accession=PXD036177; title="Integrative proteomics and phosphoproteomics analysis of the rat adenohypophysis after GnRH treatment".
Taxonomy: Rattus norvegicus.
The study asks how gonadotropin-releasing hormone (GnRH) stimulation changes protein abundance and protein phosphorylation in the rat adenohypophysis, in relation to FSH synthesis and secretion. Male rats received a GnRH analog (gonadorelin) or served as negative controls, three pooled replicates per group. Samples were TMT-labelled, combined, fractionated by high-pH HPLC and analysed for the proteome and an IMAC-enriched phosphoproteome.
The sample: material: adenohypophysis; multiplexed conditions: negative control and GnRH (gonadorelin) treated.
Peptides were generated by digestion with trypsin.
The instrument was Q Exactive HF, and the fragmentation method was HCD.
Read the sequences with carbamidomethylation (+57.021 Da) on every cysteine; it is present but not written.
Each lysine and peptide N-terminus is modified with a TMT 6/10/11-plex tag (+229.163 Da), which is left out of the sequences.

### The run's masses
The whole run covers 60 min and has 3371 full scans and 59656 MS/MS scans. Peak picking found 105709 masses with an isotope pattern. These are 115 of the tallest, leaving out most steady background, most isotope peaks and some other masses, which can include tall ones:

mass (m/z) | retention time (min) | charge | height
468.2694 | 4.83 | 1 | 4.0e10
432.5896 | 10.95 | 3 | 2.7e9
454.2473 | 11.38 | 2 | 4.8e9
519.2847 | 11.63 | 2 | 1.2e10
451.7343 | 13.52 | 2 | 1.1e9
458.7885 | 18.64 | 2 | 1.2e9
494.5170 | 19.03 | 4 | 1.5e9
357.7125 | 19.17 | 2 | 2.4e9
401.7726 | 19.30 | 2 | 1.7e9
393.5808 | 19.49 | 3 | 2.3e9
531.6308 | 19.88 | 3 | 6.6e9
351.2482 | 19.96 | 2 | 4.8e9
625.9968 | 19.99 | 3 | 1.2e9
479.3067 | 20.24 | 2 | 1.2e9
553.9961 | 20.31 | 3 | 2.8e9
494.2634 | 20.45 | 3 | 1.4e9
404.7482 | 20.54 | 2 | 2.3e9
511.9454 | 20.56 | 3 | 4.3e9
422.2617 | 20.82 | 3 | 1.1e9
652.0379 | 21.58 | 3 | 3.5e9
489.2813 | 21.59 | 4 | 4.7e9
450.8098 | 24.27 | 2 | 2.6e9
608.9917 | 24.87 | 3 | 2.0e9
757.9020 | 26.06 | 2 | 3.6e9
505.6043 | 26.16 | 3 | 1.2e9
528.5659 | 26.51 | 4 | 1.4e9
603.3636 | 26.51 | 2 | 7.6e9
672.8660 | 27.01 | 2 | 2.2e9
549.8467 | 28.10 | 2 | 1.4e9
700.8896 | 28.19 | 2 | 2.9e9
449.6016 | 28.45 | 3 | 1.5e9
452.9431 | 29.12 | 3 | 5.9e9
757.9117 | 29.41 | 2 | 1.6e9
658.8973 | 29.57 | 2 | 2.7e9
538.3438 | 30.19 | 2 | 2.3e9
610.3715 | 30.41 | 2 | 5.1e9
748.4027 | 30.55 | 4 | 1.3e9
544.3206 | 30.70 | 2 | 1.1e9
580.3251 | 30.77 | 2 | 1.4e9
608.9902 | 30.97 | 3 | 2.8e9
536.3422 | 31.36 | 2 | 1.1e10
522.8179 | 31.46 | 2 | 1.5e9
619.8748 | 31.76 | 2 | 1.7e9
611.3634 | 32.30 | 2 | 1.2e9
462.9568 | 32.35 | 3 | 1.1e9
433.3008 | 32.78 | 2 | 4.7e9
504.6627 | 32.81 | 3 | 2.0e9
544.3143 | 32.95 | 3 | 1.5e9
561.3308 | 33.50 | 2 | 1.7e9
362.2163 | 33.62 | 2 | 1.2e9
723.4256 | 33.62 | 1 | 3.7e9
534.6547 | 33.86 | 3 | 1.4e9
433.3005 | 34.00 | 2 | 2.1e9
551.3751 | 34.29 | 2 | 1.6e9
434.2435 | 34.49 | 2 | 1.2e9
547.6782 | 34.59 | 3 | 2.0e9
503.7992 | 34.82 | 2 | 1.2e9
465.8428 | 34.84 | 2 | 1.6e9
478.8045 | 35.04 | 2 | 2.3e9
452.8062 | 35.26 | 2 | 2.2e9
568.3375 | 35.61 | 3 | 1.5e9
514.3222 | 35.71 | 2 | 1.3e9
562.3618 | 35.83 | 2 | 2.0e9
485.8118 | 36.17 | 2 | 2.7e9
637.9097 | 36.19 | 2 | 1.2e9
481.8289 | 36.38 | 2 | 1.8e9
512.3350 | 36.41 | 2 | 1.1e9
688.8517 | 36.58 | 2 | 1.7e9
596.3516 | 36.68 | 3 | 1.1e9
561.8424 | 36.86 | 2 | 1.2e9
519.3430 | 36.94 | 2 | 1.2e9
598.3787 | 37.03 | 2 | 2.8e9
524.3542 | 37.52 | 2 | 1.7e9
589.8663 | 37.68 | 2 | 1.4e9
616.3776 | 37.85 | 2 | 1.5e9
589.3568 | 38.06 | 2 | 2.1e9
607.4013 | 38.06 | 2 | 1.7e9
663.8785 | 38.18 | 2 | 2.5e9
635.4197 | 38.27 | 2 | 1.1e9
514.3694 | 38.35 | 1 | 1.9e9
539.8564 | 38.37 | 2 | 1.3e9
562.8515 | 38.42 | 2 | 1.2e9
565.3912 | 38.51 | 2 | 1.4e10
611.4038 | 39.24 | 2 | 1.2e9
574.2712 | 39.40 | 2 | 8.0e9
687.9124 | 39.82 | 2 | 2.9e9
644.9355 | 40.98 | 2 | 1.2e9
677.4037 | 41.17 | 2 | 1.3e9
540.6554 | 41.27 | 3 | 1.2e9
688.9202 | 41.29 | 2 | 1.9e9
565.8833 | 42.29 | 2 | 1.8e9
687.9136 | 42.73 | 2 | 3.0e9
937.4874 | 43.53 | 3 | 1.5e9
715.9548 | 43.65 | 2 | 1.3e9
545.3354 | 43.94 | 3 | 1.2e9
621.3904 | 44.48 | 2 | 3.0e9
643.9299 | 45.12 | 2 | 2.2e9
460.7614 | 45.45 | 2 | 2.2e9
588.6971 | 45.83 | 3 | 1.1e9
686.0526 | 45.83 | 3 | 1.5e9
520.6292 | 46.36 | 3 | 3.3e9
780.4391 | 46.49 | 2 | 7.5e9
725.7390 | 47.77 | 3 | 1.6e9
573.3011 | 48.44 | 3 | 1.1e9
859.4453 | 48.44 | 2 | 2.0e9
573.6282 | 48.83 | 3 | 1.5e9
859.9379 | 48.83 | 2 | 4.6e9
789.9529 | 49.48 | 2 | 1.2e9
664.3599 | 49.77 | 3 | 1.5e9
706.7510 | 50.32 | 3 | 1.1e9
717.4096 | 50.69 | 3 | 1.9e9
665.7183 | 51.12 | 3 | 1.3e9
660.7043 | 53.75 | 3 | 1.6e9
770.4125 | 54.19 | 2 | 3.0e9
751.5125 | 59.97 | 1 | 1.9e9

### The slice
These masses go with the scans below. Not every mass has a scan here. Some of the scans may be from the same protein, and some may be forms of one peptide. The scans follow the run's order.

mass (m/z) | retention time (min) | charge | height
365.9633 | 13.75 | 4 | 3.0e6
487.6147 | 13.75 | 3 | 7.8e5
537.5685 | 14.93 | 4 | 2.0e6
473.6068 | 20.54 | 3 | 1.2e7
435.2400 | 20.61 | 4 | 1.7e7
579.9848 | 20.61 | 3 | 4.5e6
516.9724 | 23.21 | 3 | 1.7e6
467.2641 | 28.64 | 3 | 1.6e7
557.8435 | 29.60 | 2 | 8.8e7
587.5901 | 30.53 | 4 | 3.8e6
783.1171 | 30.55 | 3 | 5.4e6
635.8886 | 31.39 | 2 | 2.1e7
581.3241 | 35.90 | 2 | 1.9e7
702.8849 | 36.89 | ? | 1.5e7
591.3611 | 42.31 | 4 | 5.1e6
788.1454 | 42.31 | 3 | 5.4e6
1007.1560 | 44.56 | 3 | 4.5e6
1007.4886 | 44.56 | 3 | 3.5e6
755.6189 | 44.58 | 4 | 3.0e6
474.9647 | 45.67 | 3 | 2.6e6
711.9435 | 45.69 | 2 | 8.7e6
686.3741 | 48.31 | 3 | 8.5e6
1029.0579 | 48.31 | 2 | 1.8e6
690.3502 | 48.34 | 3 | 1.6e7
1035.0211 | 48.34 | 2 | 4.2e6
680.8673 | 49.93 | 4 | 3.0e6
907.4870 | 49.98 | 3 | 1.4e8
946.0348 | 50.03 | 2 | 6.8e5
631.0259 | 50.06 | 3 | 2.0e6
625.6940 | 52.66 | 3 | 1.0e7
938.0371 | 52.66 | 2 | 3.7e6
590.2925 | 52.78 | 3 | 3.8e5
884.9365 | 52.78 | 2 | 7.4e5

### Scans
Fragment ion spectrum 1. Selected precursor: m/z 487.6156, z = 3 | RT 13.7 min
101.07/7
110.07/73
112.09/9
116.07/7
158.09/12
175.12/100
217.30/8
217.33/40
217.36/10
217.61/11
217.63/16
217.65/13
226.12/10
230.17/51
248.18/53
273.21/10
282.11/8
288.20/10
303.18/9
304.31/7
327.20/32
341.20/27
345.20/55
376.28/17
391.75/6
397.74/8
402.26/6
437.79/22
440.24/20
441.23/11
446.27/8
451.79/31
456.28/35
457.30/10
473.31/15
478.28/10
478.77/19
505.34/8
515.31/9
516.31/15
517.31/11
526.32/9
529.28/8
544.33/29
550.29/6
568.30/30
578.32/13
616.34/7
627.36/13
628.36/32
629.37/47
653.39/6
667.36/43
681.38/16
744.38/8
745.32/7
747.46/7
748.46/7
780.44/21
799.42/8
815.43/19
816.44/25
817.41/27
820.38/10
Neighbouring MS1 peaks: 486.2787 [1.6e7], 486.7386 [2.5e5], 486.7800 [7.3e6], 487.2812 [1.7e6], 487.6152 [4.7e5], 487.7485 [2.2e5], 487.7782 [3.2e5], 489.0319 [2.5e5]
Putative peptide: LNSHLVQHQR
Match confidence: 0.99
Source protein: Zinc finger protein 655 (Zfp655, A0A8I5ZQZ7)
Peaks accounted for: Q immonium = 101.07 | H immonium = 110.07 | R-NH3 immonium = 112.09 | y1-NH3 = 158.09 | y1 = 175.12 | cleaved tag = 230.17 | y2 = 303.18 | b4 2+ = 341.20 | b5 2+ = 397.74 | y3 = 440.24 | b2 = 457.30 | b3-H2O = 526.32 | b3 = 544.33 | y4-H2O = 550.29 | y4 = 568.30 | y5 = 667.36 | b4 = 681.38 | y6 = 780.44

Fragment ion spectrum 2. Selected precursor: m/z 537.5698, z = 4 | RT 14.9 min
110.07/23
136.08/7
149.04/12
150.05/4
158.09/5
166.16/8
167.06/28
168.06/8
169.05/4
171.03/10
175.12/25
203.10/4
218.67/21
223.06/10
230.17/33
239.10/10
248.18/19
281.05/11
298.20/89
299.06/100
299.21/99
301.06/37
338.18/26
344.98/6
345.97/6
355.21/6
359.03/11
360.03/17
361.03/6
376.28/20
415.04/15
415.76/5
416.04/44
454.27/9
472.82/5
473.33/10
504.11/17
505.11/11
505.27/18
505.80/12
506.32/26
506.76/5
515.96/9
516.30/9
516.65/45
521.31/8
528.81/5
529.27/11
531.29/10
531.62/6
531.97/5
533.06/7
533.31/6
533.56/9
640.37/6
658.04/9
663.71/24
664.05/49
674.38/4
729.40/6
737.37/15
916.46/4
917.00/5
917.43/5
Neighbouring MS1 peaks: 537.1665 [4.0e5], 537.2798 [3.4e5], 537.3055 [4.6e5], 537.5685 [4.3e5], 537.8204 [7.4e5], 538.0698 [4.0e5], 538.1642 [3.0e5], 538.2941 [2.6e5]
Putative peptide: KNEEDENKPK
Match confidence: 0.90
Source protein: SBF1/SBF2 domain-containing protein (6430548M08Rikl, A6IZL7)
Peaks accounted for: cleaved tag = 230.17 | y1 = 376.28 | b3 2+ = 415.76 | y4 2+ = 472.82 | y2 = 473.33 | b5-NH3 2+ = 529.27 | prec-H2O 4+ = 533.06 | prec-NH3 4+ = 533.31

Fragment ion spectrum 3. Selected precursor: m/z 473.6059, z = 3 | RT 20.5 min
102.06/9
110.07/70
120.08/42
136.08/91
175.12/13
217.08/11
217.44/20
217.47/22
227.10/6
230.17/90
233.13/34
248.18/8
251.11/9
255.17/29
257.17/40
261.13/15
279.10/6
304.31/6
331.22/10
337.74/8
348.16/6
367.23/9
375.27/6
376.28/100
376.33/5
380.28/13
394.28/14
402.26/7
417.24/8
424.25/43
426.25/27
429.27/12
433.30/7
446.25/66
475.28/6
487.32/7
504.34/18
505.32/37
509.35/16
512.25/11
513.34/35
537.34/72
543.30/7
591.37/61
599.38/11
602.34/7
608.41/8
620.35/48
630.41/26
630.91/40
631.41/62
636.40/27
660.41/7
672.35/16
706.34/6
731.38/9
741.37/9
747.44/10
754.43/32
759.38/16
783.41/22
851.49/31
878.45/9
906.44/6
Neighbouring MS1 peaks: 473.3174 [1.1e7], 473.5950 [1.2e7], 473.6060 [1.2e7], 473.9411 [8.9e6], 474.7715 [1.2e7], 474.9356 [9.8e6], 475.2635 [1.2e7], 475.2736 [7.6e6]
Putative peptide: HGIVYDEK
Match confidence: 0.99
Source protein: Complement factor H-related 1 (Cfhr1, F7ESI5)
Peaks accounted for: E immonium = 102.06 | H immonium = 110.07 | Y immonium = 136.08 | cleaved tag = 230.17 | b1 = 367.23 | y1 = 376.28 | b2 = 424.25 | y2 = 505.32 | a3 = 509.35 | b3 = 537.34 | a4 = 608.41 | y3 = 620.35 | b4 = 636.40 | y4 = 783.41
Apparently also in the isolation window: TDPESFHK [z=3] - b2 = 446.25 | y2 = 513.34 | b3 = 543.30 | y4 = 747.44 | b5 = 759.38 | b6 = 906.44

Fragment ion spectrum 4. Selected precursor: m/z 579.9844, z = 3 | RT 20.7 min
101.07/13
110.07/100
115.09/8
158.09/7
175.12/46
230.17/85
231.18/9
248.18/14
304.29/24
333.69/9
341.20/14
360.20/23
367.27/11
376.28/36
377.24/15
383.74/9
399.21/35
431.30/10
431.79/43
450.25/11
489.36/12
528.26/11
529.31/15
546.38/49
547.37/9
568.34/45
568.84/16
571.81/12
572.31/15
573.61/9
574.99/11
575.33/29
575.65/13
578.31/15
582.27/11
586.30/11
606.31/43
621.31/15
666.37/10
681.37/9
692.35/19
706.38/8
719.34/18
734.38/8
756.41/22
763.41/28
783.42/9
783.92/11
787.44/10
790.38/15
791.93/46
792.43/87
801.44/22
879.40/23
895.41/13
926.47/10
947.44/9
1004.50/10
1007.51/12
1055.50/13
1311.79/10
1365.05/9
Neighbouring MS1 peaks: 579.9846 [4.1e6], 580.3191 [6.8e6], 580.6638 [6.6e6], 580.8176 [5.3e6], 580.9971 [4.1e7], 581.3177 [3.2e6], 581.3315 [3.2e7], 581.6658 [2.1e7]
Putative peptide: IGEHMEEHGIK
Match confidence: 0.99
Source protein: Thioredoxin reductase 1, cytoplasmic (Txnrd1, O89049)
Peaks accounted for: H immonium = 110.07 | cleaved tag = 230.17 | b4 2+ = 333.69 | y1 = 376.28 | b5 2+ = 399.21 | y2 = 489.36 | b7 2+ = 528.26 | b3 = 529.31 | y3 = 546.38 | b4 = 666.37 | b6 = 926.47 | b7 = 1055.50

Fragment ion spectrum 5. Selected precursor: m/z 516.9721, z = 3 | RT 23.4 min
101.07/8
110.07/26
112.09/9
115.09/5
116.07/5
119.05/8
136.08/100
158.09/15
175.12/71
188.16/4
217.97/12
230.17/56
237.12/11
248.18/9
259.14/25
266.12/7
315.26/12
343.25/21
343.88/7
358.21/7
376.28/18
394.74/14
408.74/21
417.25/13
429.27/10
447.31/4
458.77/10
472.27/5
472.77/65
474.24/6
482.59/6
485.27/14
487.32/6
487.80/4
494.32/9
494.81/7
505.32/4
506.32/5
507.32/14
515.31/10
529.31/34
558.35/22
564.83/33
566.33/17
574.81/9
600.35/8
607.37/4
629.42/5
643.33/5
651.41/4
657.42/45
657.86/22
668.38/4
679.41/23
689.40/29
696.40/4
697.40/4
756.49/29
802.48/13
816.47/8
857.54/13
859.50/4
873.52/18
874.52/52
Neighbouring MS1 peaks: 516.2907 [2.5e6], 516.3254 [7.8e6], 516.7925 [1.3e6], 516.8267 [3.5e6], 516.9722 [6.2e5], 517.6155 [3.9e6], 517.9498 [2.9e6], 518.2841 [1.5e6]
Putative peptide: no peptide assigned

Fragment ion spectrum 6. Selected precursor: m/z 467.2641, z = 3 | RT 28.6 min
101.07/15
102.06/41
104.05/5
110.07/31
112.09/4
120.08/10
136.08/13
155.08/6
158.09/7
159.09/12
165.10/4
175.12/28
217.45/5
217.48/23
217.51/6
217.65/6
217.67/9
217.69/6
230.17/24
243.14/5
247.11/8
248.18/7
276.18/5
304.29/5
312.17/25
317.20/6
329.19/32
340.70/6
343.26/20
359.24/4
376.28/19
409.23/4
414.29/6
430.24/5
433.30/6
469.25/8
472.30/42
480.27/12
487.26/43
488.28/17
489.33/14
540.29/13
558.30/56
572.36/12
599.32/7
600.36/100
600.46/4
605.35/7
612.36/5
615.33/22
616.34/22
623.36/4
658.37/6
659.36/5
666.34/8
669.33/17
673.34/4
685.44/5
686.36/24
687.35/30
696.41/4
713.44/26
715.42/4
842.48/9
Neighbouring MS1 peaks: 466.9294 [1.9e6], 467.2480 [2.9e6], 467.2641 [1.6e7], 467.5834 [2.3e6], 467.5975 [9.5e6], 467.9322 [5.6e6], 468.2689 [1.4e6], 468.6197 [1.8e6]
Putative peptide: IEQIEAGTPGR
Match confidence: 0.99
Source protein: Thioredoxin reductase 1, cytoplasmic (Txnrd1, O89049)
Peaks accounted for: Q immonium = 101.07 | E immonium = 102.06 | R-NH3 immonium = 112.09 | int. PG = 155.08 | y1-NH3 = 158.09 | y3 2+ = 165.10 | y1 = 175.12 | cleaved tag = 230.17 | int. IE = 243.14 | y3-NH3 = 312.17 | y3 = 329.19 | b1 = 343.26 | y4 = 430.24 | y5-H2O = 469.25 | b2 = 472.30 | y5 = 487.26 | y6-H2O = 540.29 | y6 = 558.30 | a3 = 572.36 | b3 = 600.36 | y7-H2O = 669.33 | a4 = 685.44 | y7 = 687.35 | b4-NH3 = 696.41 | b4 = 713.44 | b5 = 842.48
Apparently also in the isolation window: GEAAGAVQELAR [z=3] - y3 = 359.24 | b5 = 615.33 | y5 = 616.34 | b6 = 686.36

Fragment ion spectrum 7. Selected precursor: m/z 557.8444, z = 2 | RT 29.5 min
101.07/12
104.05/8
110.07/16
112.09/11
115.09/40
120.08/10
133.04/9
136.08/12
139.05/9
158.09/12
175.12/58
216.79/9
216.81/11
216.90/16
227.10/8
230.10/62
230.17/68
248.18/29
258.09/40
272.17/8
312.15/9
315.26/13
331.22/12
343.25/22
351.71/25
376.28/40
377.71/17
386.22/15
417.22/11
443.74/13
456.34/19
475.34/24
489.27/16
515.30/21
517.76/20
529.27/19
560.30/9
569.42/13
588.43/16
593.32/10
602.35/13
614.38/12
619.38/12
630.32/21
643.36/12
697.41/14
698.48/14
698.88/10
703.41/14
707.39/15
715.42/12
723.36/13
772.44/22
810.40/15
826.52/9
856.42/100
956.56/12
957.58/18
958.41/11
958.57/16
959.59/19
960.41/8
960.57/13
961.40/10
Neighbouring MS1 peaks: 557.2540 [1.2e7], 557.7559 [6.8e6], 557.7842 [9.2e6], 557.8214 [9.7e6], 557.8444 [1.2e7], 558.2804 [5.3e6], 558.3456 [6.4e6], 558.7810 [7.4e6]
Putative peptide: ILIEQNR
Match confidence: 0.95
Source protein: Multifunctional procollagen lysine hydroxylase and glycosyltransferase LH3 (Plod3, Q5U367) (or a close relative)
Peaks accounted for: Q immonium = 101.07 | R-NH3 immonium = 112.09 | y1-NH3 = 158.09 | y1 = 175.12 | cleaved tag = 230.17 | a1 = 315.26 | b1 = 343.25 | y6-H2O 2+ = 377.71 | y3 = 417.22 | b2 = 456.34 | b3 = 569.42 | y6 = 772.44 | b5 = 826.52

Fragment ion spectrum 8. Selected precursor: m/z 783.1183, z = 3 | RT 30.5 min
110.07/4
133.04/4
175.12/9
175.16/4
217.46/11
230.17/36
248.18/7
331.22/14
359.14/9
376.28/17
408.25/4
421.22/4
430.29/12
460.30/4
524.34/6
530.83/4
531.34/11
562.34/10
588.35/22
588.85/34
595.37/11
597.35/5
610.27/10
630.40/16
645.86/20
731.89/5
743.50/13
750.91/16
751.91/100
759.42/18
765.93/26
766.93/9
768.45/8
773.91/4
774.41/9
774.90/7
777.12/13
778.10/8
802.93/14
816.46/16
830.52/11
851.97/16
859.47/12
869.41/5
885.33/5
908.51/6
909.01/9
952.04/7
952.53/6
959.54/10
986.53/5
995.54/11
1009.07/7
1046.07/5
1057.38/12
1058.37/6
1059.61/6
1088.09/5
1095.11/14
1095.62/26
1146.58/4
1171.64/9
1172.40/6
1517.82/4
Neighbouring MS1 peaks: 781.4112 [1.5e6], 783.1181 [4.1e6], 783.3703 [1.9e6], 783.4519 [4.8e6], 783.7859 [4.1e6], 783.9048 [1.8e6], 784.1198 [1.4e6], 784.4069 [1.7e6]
Putative peptide: TVTVISPEDEQKGEK
Match confidence: 0.99
Source protein: SBF1/SBF2 domain-containing protein (6430548M08Rikl, A6IZL7)
Peaks accounted for: cleaved tag = 230.17 | b1 = 331.22 | y1 = 376.28 | b2 = 430.29 | y4 2+ = 460.30 | y5 2+ = 524.34 | b3 = 531.34 | y3 = 562.34 | y6 2+ = 588.85 | b4 = 630.40 | b5 = 743.50 | y9-NH3 2+ = 750.91 | y9 2+ = 759.42 | prec-H2O 3+ = 777.12 | y10 2+ = 802.93 | b6 = 830.52 | y11 2+ = 859.47 | y12 2+ = 909.01 | y13 2+ = 959.54 | b14 2+ = 986.53 | y14 2+ = 1009.07 | b9 = 1171.64 | y9 = 1517.82

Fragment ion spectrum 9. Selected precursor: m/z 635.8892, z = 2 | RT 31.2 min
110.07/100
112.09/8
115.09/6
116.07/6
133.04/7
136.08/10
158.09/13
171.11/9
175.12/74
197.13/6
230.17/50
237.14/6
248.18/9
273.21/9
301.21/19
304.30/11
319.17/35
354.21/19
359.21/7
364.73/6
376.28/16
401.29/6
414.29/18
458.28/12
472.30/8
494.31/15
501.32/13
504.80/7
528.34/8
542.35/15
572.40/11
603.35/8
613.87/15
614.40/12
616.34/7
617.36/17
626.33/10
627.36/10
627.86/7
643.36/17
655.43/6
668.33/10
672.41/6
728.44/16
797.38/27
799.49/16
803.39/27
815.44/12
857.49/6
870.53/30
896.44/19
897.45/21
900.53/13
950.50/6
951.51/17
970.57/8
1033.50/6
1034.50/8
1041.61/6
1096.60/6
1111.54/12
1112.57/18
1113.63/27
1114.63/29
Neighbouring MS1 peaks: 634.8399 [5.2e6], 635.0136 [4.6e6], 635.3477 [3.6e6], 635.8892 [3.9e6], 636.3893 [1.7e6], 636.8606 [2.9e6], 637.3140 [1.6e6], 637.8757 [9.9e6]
Putative peptide: ALQISGTPVR
Match confidence: 0.99
Source protein: Serine protease HTRA3 (Htra3, D3ZA76)
Peaks accounted for: R-NH3 immonium = 112.09 | y1-NH3 = 158.09 | y1 = 175.12 | cleaved tag = 230.17 | a1 = 273.21 | b1 = 301.21 | y3-NH3 = 354.21 | b2 = 414.29 | b3 = 542.35 | y6 = 616.34 | b4 = 655.43 | b6 = 799.49 | y8 = 857.49 | b7 = 900.53 | y9 = 970.57
Apparently also in the isolation window: ELSLYDGSR [z=2] - y3 = 319.17 | b2 = 472.30 | b4 = 672.41 | y7 = 797.38 | b6 = 950.50

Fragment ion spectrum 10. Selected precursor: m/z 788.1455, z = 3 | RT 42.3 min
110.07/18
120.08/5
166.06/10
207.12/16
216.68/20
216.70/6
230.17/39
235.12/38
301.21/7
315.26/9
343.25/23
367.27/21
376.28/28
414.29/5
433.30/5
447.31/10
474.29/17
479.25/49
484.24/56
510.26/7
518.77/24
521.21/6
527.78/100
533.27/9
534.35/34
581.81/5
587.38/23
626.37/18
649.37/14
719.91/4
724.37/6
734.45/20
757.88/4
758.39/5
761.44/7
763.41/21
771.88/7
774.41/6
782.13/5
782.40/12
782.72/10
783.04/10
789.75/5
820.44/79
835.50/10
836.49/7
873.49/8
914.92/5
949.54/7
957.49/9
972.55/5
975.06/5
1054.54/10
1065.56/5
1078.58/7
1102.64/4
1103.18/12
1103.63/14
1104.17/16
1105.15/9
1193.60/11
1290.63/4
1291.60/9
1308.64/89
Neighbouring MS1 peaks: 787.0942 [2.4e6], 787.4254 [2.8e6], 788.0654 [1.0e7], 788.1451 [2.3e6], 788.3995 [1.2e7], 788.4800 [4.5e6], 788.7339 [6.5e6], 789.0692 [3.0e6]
Putative peptide: AISESGVVLTTNLDKK
Match confidence: 0.90
Source protein: Carboxylesterase 1C (Ces1c, P10959)
Peaks accounted for: cleaved tag = 230.17 | b1 = 301.21 | y2 2+ = 367.27 | y1 = 376.28 | b2 = 414.29 | b6 = 774.41 | b7 = 873.49 | b8 = 972.55 | y14 2+ = 975.06
Apparently also in the isolation window: IMLFTNEDDPHGNDSAK [z=3] - y2 = 447.31 | b2 = 474.29 | y3 = 534.35 | b3 = 587.38 | y4 = 649.37 | b4 = 734.45 | y5 = 763.41 | y6 = 820.44 | b6 = 949.54 | y7 = 957.49 | b7 = 1078.58 | b8 = 1193.60 | b9 = 1308.64

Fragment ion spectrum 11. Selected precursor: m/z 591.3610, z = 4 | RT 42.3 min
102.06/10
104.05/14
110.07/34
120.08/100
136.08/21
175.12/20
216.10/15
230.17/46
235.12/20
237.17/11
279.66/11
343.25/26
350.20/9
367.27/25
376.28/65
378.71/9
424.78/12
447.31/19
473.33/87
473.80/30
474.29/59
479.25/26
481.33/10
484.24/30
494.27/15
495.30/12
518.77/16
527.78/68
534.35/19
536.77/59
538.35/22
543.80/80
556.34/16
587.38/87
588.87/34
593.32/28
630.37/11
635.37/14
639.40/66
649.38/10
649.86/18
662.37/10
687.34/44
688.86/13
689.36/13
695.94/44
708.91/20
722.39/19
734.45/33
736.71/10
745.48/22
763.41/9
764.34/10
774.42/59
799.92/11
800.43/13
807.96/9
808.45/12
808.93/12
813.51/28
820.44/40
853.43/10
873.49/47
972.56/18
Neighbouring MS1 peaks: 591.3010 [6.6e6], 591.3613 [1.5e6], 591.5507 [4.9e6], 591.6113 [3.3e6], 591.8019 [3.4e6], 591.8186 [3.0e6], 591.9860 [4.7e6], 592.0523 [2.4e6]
The same neutral mass as scan 10, in a different charge state and at about the same time. Recurring here: that scan's b6, b7, b8, y1 and y2 2+.
Putative peptide: AISESGVVLTTNLDKK
Match confidence: 0.98
Source protein: Carboxylesterase 1C (Ces1c, P10959)
Peaks accounted for: E immonium = 102.06 | cleaved tag = 230.17 | y2 2+ = 367.27 | y1 = 376.28 | y3 2+ = 424.78 | a3 = 473.33 | y4 2+ = 481.33 | y5 2+ = 538.35 | y6 2+ = 588.87 | b4 = 630.37 | y7 2+ = 639.40 | y8 2+ = 695.94 | y9 2+ = 745.48 | b6 = 774.42 | b7 = 873.49 | b8 = 972.56
Apparently also in the isolation window: IMLFTNEDDPHGNDSAK [z=4] - y2 = 447.31 | y3 = 534.35 | b3 = 587.38 | y4 = 649.38 | b4 = 734.45 | y5 = 763.41 | y6 = 820.44

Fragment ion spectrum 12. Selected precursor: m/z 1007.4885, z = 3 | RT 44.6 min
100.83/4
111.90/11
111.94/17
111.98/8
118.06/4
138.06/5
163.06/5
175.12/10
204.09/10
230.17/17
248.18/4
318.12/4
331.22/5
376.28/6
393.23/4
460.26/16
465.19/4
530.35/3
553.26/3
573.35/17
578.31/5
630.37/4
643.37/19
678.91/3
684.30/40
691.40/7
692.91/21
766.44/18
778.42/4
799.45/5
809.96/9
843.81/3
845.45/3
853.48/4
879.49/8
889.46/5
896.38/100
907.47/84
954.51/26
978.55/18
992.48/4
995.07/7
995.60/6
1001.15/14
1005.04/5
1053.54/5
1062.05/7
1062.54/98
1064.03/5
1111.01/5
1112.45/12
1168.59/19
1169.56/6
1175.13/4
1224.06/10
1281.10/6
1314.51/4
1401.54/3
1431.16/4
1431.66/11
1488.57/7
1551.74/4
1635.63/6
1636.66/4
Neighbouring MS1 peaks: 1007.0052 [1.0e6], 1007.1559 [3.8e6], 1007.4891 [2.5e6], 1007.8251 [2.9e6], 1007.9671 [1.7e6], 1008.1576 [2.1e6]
Putative peptide: TELPEKEVFSSSDTDPDMAFCR at M+1
Match confidence: 0.99
Source protein: Multifunctional procollagen lysine hydroxylase and glycosyltransferase LH3 (Plod3, Q5U367)
Peaks accounted for: y1 = 175.12 | cleaved tag = 230.17 | y2-NH3 = 318.12 | b1 = 331.22 | b2 = 460.26 | y3-NH3 = 465.19 | y4 = 553.26 | b3 = 573.35 | b7 2+ = 643.37 | y5 = 684.30 | b8 2+ = 692.91 | b9 2+ = 766.44 | b5 = 799.45 | b10 2+ = 809.96 | b11 2+ = 853.48 | y7 = 896.38 | b13 2+ = 954.51 | prec-H2O 3+ = 1001.15 | b14 2+ = 1005.04 | b15-H2O 2+ = 1053.54 | b15 2+ = 1062.54 | y17 2+ = 1111.01 | y9 = 1112.45 | b17 2+ = 1168.59 | y19 2+ = 1224.06 | y11 = 1314.51 | y12 = 1401.54 | y13 = 1488.57 | y14 = 1635.63

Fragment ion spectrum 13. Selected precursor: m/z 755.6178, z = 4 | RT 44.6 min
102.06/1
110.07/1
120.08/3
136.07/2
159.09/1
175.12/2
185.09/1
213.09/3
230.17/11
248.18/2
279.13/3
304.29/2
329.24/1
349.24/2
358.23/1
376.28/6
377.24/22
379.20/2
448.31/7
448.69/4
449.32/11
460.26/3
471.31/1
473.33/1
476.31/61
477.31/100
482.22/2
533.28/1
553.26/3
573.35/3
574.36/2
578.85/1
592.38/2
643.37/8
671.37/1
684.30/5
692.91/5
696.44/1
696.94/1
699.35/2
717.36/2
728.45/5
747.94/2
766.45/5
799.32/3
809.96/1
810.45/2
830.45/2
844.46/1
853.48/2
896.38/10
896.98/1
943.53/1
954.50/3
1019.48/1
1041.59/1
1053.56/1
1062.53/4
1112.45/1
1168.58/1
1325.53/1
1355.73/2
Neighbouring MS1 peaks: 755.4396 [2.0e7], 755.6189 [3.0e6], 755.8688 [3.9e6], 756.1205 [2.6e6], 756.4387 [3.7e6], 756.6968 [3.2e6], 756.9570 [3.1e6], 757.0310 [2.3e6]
Putative peptide: TELPEKEVFSSSDTDPDMAFCR
Match confidence: 0.99
Source protein: Multifunctional procollagen lysine hydroxylase and glycosyltransferase LH3 (Plod3, Q5U367)
Peaks accounted for: E immonium = 102.06 | F immonium = 120.08 | y1 = 175.12 | cleaved tag = 230.17 | y7 2+ = 448.69 | b2 = 460.26 | y3 = 482.22 | y4 = 553.26 | b3 = 573.35 | b6 2+ = 578.85 | b7 2+ = 643.37 | y5 = 684.30 | b8 2+ = 692.91 | b9 2+ = 766.45 | y6 = 799.32 | b10 2+ = 809.96 | b10 2+ iso1 = 810.45 | b11-H2O 2+ = 844.46 | b11 2+ = 853.48 | y7 = 896.38 | b12 2+ = 896.98 | b13 2+ = 954.50 | b15 2+ = 1062.53 | y9 = 1112.45 | b17 2+ = 1168.58

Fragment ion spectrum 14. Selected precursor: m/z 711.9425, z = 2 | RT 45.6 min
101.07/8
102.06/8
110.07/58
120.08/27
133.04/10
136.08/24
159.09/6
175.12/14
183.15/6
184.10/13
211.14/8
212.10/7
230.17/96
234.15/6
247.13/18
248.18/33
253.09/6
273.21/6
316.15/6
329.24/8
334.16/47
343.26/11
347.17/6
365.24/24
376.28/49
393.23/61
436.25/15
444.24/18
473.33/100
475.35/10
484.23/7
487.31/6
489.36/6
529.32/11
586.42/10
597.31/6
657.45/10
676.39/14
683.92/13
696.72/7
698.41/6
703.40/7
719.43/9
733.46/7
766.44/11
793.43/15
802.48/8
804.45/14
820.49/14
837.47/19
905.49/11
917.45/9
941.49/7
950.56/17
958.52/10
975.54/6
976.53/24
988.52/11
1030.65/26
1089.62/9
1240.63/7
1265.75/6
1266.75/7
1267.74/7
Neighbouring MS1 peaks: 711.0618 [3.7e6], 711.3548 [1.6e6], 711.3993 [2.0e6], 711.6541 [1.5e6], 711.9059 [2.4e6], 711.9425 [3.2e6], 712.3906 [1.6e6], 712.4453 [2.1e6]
Putative peptide: YPLYAIPK
Match confidence: 0.99
Source protein: 2-phosphoxylose phosphatase 1 (Pxylp1, Q66H78)
Peaks accounted for: Y immonium = 136.08 | cleaved tag = 230.17 | a1 = 365.24 | y1 = 376.28 | b1 = 393.23 | y2 = 473.33 | y3 = 586.42 | y4 = 657.45 | b4 = 766.44 | b5 = 837.47 | b6 = 950.56 | y7 = 1030.65

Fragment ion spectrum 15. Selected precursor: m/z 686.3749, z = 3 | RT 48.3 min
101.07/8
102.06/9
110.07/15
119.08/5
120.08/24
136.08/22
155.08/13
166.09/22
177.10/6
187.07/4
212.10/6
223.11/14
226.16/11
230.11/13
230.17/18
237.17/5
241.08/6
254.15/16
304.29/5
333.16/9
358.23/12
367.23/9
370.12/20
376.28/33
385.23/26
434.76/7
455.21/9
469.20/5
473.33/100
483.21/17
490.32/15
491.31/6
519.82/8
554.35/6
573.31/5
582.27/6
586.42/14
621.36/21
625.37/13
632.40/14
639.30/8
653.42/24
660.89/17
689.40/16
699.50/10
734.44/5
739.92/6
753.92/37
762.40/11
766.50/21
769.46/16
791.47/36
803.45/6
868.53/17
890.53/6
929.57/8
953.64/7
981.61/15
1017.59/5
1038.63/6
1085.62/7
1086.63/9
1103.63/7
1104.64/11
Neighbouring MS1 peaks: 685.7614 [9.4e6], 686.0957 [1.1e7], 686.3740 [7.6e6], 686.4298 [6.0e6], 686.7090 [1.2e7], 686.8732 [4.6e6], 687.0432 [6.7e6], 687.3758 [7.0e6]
Putative peptide: VVGFHVLGPNAGEVTQGF
Match confidence: 0.99
Source protein: Thioredoxin reductase 1, cytoplasmic (Txnrd1, O89049)
Peaks accounted for: Q immonium = 101.07 | E immonium = 102.06 | H immonium = 110.07 | F immonium = 120.08 | y1 = 166.09 | y2 = 223.11 | cleaved tag = 230.17 | y3-H2O = 333.16 | int. VLGP = 367.23 | b5 2+ = 385.23 | b6 2+ = 434.76 | int. PNAGE = 469.20 | b7 2+ = 491.31 | b8 2+ = 519.82 | b10 2+ = 625.37 | b4 = 632.40 | b11 2+ = 660.89 | b12 2+ = 689.40 | b13 2+ = 753.92 | b5 = 769.46 | b14 2+ = 803.45 | b6 = 868.53 | b7 = 981.61 | b8 = 1038.63

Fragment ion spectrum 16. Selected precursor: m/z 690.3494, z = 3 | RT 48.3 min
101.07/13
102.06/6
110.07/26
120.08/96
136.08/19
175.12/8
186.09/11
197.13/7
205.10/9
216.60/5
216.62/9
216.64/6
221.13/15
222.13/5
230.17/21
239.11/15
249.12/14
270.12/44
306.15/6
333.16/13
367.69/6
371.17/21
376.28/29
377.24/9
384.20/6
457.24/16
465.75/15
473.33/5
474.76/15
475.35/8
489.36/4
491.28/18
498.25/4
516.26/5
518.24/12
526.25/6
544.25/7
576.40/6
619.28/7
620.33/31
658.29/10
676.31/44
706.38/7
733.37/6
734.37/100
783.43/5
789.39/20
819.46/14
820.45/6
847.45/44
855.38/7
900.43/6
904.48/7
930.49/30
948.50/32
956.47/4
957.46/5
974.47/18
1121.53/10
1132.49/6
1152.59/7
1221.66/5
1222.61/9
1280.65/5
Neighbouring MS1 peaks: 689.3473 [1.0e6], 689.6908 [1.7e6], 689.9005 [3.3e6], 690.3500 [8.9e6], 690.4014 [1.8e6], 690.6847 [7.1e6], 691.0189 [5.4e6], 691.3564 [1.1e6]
Putative peptide: FNENITFGQLGTFTHN
Match confidence: 0.99
Source protein: SBF1/SBF2 domain-containing protein (6430548M08Rikl, A6IZL7)
Peaks accounted for: Q immonium = 101.07 | E immonium = 102.06 | H immonium = 110.07 | F immonium = 120.08 | y3 2+ = 186.09 | int. FG = 205.10 | int. TF-CO = 221.13 | cleaved tag = 230.17 | int. TH = 239.11 | int. TF = 249.12 | y2 = 270.12 | int. TFG = 306.15 | int. FGQ = 333.16 | y3 = 371.17 | b1 = 377.24 | b2 = 491.28 | y4 = 518.24 | y5 = 619.28 | b3 = 620.33 | y6-H2O = 658.29 | y6 = 676.31 | b4 = 734.37 | y7 = 789.39 | a5 = 819.46 | b5 = 847.45 | y8-NH3 = 900.43 | b6-H2O = 930.49 | b6 = 948.50 | y9-H2O = 956.47 | y9 = 974.47 | y10 = 1121.53 | b8 = 1152.59 | b9 = 1280.65

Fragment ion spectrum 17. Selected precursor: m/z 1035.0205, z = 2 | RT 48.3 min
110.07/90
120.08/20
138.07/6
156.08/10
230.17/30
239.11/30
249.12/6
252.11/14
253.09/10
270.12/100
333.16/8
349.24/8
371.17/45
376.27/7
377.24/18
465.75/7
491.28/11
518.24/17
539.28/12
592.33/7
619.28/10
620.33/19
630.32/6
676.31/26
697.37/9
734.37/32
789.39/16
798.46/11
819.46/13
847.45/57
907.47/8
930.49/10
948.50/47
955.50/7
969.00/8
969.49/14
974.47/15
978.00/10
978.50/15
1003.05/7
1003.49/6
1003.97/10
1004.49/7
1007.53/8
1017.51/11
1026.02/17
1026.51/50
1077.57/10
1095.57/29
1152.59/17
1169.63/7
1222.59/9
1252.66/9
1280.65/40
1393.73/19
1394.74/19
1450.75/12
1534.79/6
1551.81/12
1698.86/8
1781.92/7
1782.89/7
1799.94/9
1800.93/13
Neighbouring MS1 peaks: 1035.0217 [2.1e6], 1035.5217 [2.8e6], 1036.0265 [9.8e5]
The same neutral mass as scan 16, in a different charge state and at about the same time. Recurring here: scan 16's b9, y2, y3, y4, y5, y6, y7 and y9.
Putative peptide: FNENITFGQLGTFTHN
Match confidence: 0.99
Source protein: SBF1/SBF2 domain-containing protein (6430548M08Rikl, A6IZL7)
Peaks accounted for: H immonium = 110.07 | F immonium = 120.08 | cleaved tag = 230.17 | int. TH = 239.11 | int. TF = 249.12 | y2-H2O = 252.11 | y2-NH3 = 253.09 | y2 = 270.12 | int. FGQ = 333.16 | a1 = 349.24 | y3 = 371.17 | b1 = 377.24 | b2 = 491.28 | y4 = 518.24 | a3 = 592.33 | y5 = 619.28 | b3 = 620.33 | y6 = 676.31 | b4 = 734.37 | y7 = 789.39 | a5 = 819.46 | b5 = 847.45 | b6-H2O = 930.49 | b6 = 948.50 | b15 2+ = 969.00 | b15 2+ iso1 = 969.49 | y9 = 974.47 | prec-H2O 2+ = 1026.02 | prec-NH3 2+ = 1026.51 | b7-H2O = 1077.57 | b7 = 1095.57 | b8 = 1152.59 | y11 = 1222.59 | a9 = 1252.66 | b9 = 1280.65 | b10 = 1393.73 | b10 iso1 = 1394.74 | b11 = 1450.75 | b12 = 1551.81 | b14-H2O = 1781.92 | b14-NH3 = 1782.89

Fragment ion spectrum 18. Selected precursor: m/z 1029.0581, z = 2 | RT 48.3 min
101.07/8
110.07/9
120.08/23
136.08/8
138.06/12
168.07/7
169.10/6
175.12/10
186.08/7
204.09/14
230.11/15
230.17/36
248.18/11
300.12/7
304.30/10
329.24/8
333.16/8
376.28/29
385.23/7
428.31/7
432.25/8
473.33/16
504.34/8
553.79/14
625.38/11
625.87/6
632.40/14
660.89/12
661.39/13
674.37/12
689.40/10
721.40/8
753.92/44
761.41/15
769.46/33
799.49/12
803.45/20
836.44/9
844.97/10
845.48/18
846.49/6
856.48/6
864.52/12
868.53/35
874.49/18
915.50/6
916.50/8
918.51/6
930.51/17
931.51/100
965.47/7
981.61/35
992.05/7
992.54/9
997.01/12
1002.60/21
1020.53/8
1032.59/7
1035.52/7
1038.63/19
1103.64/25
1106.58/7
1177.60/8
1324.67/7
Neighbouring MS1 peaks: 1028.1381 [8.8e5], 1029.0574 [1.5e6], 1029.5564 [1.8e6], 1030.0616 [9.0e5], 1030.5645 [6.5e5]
Same neutral mass as scan 15, in a different charge state and at about the same time. Recurring here: scan 15's b5, b6, b7, b8, b11 2+, b12 2+, b13 2+ and b14 2+.
Putative peptide: VVGFHVLGPNAGEVTQGF
Match confidence: 0.99
Source protein: Thioredoxin reductase 1, cytoplasmic (Txnrd1, O89049)
Peaks accounted for: Q immonium = 101.07 | H immonium = 110.07 | F immonium = 120.08 | cleaved tag = 230.17 | b1 = 329.24 | y3-H2O = 333.16 | b2 = 428.31 | b4 = 632.40 | b11 2+ = 660.89 | b11 2+ iso1 = 661.39 | b12 2+ = 689.40 | b13 2+ = 753.92 | b5 = 769.46 | b14 2+ = 803.45 | b15-H2O 2+ = 844.97 | b15-H2O 2+ iso1 = 845.48 | b6 = 868.53 | b7 = 981.61 | b8 = 1038.63

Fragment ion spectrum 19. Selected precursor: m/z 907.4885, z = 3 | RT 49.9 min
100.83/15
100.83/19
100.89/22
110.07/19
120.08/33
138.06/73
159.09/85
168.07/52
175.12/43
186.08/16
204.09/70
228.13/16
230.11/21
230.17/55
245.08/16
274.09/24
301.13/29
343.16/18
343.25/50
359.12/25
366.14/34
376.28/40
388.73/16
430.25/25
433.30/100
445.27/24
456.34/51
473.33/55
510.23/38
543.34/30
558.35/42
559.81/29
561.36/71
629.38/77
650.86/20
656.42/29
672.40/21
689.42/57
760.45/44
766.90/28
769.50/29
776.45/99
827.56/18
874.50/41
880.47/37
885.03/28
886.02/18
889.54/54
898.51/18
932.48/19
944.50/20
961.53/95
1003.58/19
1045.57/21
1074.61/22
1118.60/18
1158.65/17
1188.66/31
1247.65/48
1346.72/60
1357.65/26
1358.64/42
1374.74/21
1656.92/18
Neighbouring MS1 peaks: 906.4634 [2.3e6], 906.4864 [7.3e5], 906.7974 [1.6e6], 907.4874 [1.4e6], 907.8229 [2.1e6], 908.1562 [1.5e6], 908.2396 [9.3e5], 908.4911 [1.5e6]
Putative peptide: GATVAFLNDEVWNLSNAQQGK
Match confidence: 0.99
Source protein: Crystallin zeta like 1 (Cryzl1, Q5XI39)
Peaks accounted for: F immonium = 120.08 | W immonium = 159.09 | int. LN = 228.13 | cleaved tag = 230.17 | int. DE = 245.08 | int. WN = 301.13 | int. LND = 343.16 | int. NDE = 359.12 | y1 = 376.28 | y2 = 433.30 | b4 = 558.35 | y3 = 561.36 | b5 = 629.38 | y4 = 689.42 | y5 = 760.45 | b6 = 776.45 | y6 = 874.50 | b7 = 889.54 | y7-NH3 = 944.50 | y7 = 961.53 | b8 = 1003.58 | y8 = 1074.61 | b9 = 1118.60 | y9 = 1188.66 | b10 = 1247.65 | b11 = 1346.72 | y10 = 1374.74
Apparently also in the isolation window: AELLLLQSTAEQLR [z=2] - y1 = 175.12 | b2 = 430.25 | b3 = 543.34 | b4 = 656.42 | b5 = 769.50 | y8 = 932.48 | y9 = 1045.57 | y10 = 1158.65

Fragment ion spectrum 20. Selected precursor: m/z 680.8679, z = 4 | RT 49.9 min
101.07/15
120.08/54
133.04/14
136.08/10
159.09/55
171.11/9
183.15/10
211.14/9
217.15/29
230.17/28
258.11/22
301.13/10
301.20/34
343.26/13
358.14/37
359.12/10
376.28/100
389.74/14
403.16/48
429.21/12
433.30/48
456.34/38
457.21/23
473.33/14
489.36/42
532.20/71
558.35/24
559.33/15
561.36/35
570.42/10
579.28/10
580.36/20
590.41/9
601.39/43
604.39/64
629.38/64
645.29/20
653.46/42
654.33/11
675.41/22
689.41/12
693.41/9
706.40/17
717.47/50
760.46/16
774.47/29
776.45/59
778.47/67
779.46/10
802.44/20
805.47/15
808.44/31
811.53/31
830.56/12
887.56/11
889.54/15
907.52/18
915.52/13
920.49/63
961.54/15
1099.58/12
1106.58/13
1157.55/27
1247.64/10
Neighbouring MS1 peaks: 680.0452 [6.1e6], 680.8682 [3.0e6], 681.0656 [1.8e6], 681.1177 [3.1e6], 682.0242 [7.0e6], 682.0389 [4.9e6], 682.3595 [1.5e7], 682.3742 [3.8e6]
Same neutral mass as scan 19, in a different charge state and at about the same time. The peaks in common include that scan's b7, b10, y1, y2, y3, y4, y5 and y7.
Putative peptide: GATVAFLNDEVWNLSNAQQGK
Match confidence: 0.99
Source protein: Crystallin zeta like 1 (Cryzl1, Q5XI39)
Peaks accounted for: Q immonium = 101.07 | F immonium = 120.08 | W immonium = 159.09 | y2 2+ = 217.15 | cleaved tag = 230.17 | int. NDE = 359.12 | y1 = 376.28 | int. NLSN = 429.21 | y2 = 433.30 | b4 = 558.35 | y3 = 561.36 | a5 = 601.39 | b5 = 629.38 | y4 = 689.41 | y5 = 760.46 | b6 = 776.45 | b7 = 889.54 | y7 = 961.54 | b10 = 1247.64

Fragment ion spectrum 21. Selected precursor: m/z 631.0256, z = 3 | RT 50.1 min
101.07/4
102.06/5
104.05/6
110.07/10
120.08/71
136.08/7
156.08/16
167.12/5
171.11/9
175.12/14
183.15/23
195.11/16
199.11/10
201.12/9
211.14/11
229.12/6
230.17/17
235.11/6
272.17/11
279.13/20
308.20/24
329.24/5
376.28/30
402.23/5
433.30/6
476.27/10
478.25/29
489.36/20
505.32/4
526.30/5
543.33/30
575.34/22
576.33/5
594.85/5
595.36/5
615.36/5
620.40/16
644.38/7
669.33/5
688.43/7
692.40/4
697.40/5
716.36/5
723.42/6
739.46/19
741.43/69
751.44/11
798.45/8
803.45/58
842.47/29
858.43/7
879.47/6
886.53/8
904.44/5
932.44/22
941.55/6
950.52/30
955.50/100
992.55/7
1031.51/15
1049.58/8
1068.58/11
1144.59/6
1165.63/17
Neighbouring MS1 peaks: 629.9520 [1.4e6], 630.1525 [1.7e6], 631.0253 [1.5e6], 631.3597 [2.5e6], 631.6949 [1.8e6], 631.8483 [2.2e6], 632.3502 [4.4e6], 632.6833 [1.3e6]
Putative peptide: VM[+15.9949]VLDFVTPTPLGTR
Match confidence: 0.99
Source protein: Thioredoxin reductase 1, cytoplasmic (Txnrd1, O89049)
Peaks accounted for: M immonium = 104.05 | F immonium = 120.08 | int. LG = 171.11 | y1 = 175.12 | int. PL-CO = 183.15 | int. TP = 199.11 | int. VT = 201.12 | int. PL = 211.14 | int. LD = 229.12 | cleaved tag = 230.17 | y5 2+ = 272.17 | b1 = 329.24 | b2 = 476.27 | y5-NH3 = 526.30 | y5 = 543.33 | b3 = 575.34 | y6 = 644.38 | b4 = 688.43 | y7-H2O = 723.42 | b5-CH4SO = 739.46 | y7 = 741.43 | b5 = 803.45 | y8 = 842.47 | b6-CH4SO = 886.53 | y9 = 941.55 | b6 = 950.52 | b7 = 1049.58

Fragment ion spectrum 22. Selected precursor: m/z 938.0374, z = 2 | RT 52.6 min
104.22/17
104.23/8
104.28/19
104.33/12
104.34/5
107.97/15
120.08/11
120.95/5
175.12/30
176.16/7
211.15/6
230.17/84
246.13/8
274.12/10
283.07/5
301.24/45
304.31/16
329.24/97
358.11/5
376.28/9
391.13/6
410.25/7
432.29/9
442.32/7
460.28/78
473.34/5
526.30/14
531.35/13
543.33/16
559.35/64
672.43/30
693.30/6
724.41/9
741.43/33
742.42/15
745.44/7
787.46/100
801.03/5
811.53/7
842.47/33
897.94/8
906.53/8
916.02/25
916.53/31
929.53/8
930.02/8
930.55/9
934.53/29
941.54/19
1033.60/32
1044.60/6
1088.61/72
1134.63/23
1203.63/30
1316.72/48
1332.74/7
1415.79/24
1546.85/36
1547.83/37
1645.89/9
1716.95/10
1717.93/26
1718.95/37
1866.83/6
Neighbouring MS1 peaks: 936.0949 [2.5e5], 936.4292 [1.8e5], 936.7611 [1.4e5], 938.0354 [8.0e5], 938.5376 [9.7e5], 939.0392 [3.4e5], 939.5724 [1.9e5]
Compared with scan 21, the neutral mass is about 15.99 Da lighter. Recurring here: scan 21's b1, y1, y5, y7, y8 and y9. Shifted by that mass: that scan's b2 to 460.28, b3 to 559.35, b4 to 672.43, b5 to 787.46, b6 to 934.53.
Putative peptide: VMVLDFVTPTPLGTR
Match confidence: 0.99
Source protein: Thioredoxin reductase 1, cytoplasmic (Txnrd1, O89049)
Peaks accounted for: F immonium = 120.08 | y1 = 175.12 | int. PL = 211.15 | cleaved tag = 230.17 | a1 = 301.24 | b1 = 329.24 | a2 = 432.29 | b2 = 460.28 | y5-NH3 = 526.30 | a3 = 531.35 | y5 = 543.33 | b3 = 559.35 | b4 = 672.43 | y7 = 741.43 | b5 = 787.46 | y8 = 842.47 | a6 = 906.53 | b6-H2O = 916.53 | b6 = 934.53 | y9 = 941.54 | b7 = 1033.60 | y10 = 1088.61 | y11 = 1203.63 | y12 = 1316.72 | b10 = 1332.74 | y13 = 1415.79

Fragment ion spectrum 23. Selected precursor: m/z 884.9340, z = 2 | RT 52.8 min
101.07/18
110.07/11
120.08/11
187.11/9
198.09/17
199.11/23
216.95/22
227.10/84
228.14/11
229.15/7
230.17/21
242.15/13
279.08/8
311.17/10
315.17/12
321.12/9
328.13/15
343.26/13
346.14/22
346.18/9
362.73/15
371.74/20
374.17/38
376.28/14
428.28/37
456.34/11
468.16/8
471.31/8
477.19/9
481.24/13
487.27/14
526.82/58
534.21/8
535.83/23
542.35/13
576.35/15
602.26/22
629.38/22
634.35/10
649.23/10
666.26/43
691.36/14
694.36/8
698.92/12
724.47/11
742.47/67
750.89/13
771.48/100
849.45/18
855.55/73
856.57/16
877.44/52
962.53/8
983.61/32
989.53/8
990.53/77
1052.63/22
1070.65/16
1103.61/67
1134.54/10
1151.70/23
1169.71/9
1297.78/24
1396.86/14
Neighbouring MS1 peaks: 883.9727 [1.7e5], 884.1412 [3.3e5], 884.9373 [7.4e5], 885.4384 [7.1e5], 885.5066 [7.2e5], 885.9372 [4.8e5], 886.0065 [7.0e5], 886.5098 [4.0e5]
Putative peptide: QEFGWIIPTM[+15.9949]MGN
Match confidence: 0.85
Lower-ranked matches: QEFGWIIPTMM[+15.9949]GN (confidence 0.10)
The peaks do not settle the modification site.
Source protein: Carboxylesterase 1C (Ces1c, P10959)
Fragments explained for the leading candidate: Q immonium = 101.07 | F immonium = 120.08 | cleaved tag = 230.17 | y3 = 321.12 | y4 = 468.16 | int. PTM[+15.9949]M = 477.19 | b2 = 487.27 | int. PTM[+15.9949]MG = 534.21 | y6-CH4SO = 602.26 | b3 = 634.35 | y6-NH3 = 649.23 | y6 = 666.26 | b4 = 691.36 | a5 = 849.45 | b5 = 877.44 | a6 = 962.53 | b6 = 990.53 | b7 = 1103.61

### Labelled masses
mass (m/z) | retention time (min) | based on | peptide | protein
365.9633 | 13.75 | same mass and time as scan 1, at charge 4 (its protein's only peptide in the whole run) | LNSHLVQHQR | Zfp655 (rests on one peptide)
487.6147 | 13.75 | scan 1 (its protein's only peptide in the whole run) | LNSHLVQHQR | Zfp655 (rests on one peptide)
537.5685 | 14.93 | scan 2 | KNEEDENKPK | SBF1/SBF2 domain-containing protein (A6IZL7)
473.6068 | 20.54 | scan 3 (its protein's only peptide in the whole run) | HGIVYDEK | Cfhr1 (rests on one peptide)
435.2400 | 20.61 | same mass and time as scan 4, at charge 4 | IGEHMEEHGIK | Txnrd1
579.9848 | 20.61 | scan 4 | IGEHMEEHGIK | Txnrd1
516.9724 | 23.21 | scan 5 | not assigned | -
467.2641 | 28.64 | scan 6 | IEQIEAGTPGR | Txnrd1
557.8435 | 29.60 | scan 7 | ILIEQNR | Plod3 (or a close relative)
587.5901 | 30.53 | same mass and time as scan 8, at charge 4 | TVTVISPEDEQKGEK | SBF1/SBF2 domain-containing protein (A6IZL7)
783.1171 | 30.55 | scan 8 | TVTVISPEDEQKGEK | SBF1/SBF2 domain-containing protein (A6IZL7)
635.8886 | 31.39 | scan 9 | ALQISGTPVR | Htra3
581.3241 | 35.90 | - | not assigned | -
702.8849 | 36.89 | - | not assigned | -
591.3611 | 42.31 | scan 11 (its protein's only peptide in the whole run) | AISESGVVLTTNLDKK | Ces1c (rests on one peptide)
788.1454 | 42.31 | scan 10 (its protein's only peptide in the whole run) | AISESGVVLTTNLDKK | Ces1c (rests on one peptide)
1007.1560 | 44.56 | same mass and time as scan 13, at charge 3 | TELPEKEVFSSSDTDPDMAFCR | Plod3
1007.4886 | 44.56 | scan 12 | TELPEKEVFSSSDTDPDMAFCR at M+1 | Plod3
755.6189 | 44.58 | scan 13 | TELPEKEVFSSSDTDPDMAFCR | Plod3
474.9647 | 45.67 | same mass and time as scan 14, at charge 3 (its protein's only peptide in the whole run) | YPLYAIPK | Pxylp1 (rests on one peptide)
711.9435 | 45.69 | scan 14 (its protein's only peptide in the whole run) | YPLYAIPK | Pxylp1 (rests on one peptide)
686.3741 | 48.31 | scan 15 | VVGFHVLGPNAGEVTQGF | Txnrd1
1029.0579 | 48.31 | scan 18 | VVGFHVLGPNAGEVTQGF | Txnrd1
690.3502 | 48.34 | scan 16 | FNENITFGQLGTFTHN | SBF1/SBF2 domain-containing protein (A6IZL7)
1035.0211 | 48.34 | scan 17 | FNENITFGQLGTFTHN | SBF1/SBF2 domain-containing protein (A6IZL7)
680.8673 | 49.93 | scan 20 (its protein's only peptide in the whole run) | GATVAFLNDEVWNLSNAQQGK | Cryzl1 (rests on one peptide)
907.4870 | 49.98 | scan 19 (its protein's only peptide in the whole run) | GATVAFLNDEVWNLSNAQQGK | Cryzl1 (rests on one peptide)
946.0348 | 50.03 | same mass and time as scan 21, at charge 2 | VM[+15.9949]VLDFVTPTPLGTR | Txnrd1
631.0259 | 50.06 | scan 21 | VM[+15.9949]VLDFVTPTPLGTR | Txnrd1
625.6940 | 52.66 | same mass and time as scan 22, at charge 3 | VMVLDFVTPTPLGTR | Txnrd1
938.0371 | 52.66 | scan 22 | VMVLDFVTPTPLGTR | Txnrd1
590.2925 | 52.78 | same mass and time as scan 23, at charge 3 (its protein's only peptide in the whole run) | QEFGWIIPTM[+15.9949]MGN (site uncertain) | Ces1c (rests on one peptide)
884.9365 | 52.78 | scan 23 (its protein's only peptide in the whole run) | QEFGWIIPTM[+15.9949]MGN (site uncertain) | Ces1c (rests on one peptide)

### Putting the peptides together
- Scans 2, 8, 16 and 17: 3 peptides of SBF1/SBF2 domain-containing protein (6430548M08Rikl, A6IZL7). These scans cover residues 255-264, 270-284 and 350-365 of its 407 residues.
- Scans 4, 6, 15, 18, 21 and 22: 4 peptides of Thioredoxin reductase 1, cytoplasmic (Txnrd1, O89049). These scans cover residues 38-52, 236-246, 256-266 and 435-452 of its 499 residues.
- Scans 7, 12 and 13: 2 peptides of Multifunctional procollagen lysine hydroxylase and glycosyltransferase LH3 (Plod3, Q5U367). These scans cover residues 408-414 and 477-498 of its 741 residues. 1 of the peptides could also come from a close relative.
- Scans 10, 11 and 23: 2 peptides of Carboxylesterase 1C (Ces1c, P10959). These scans cover residues 243-258 and 339-351 of its 549 residues.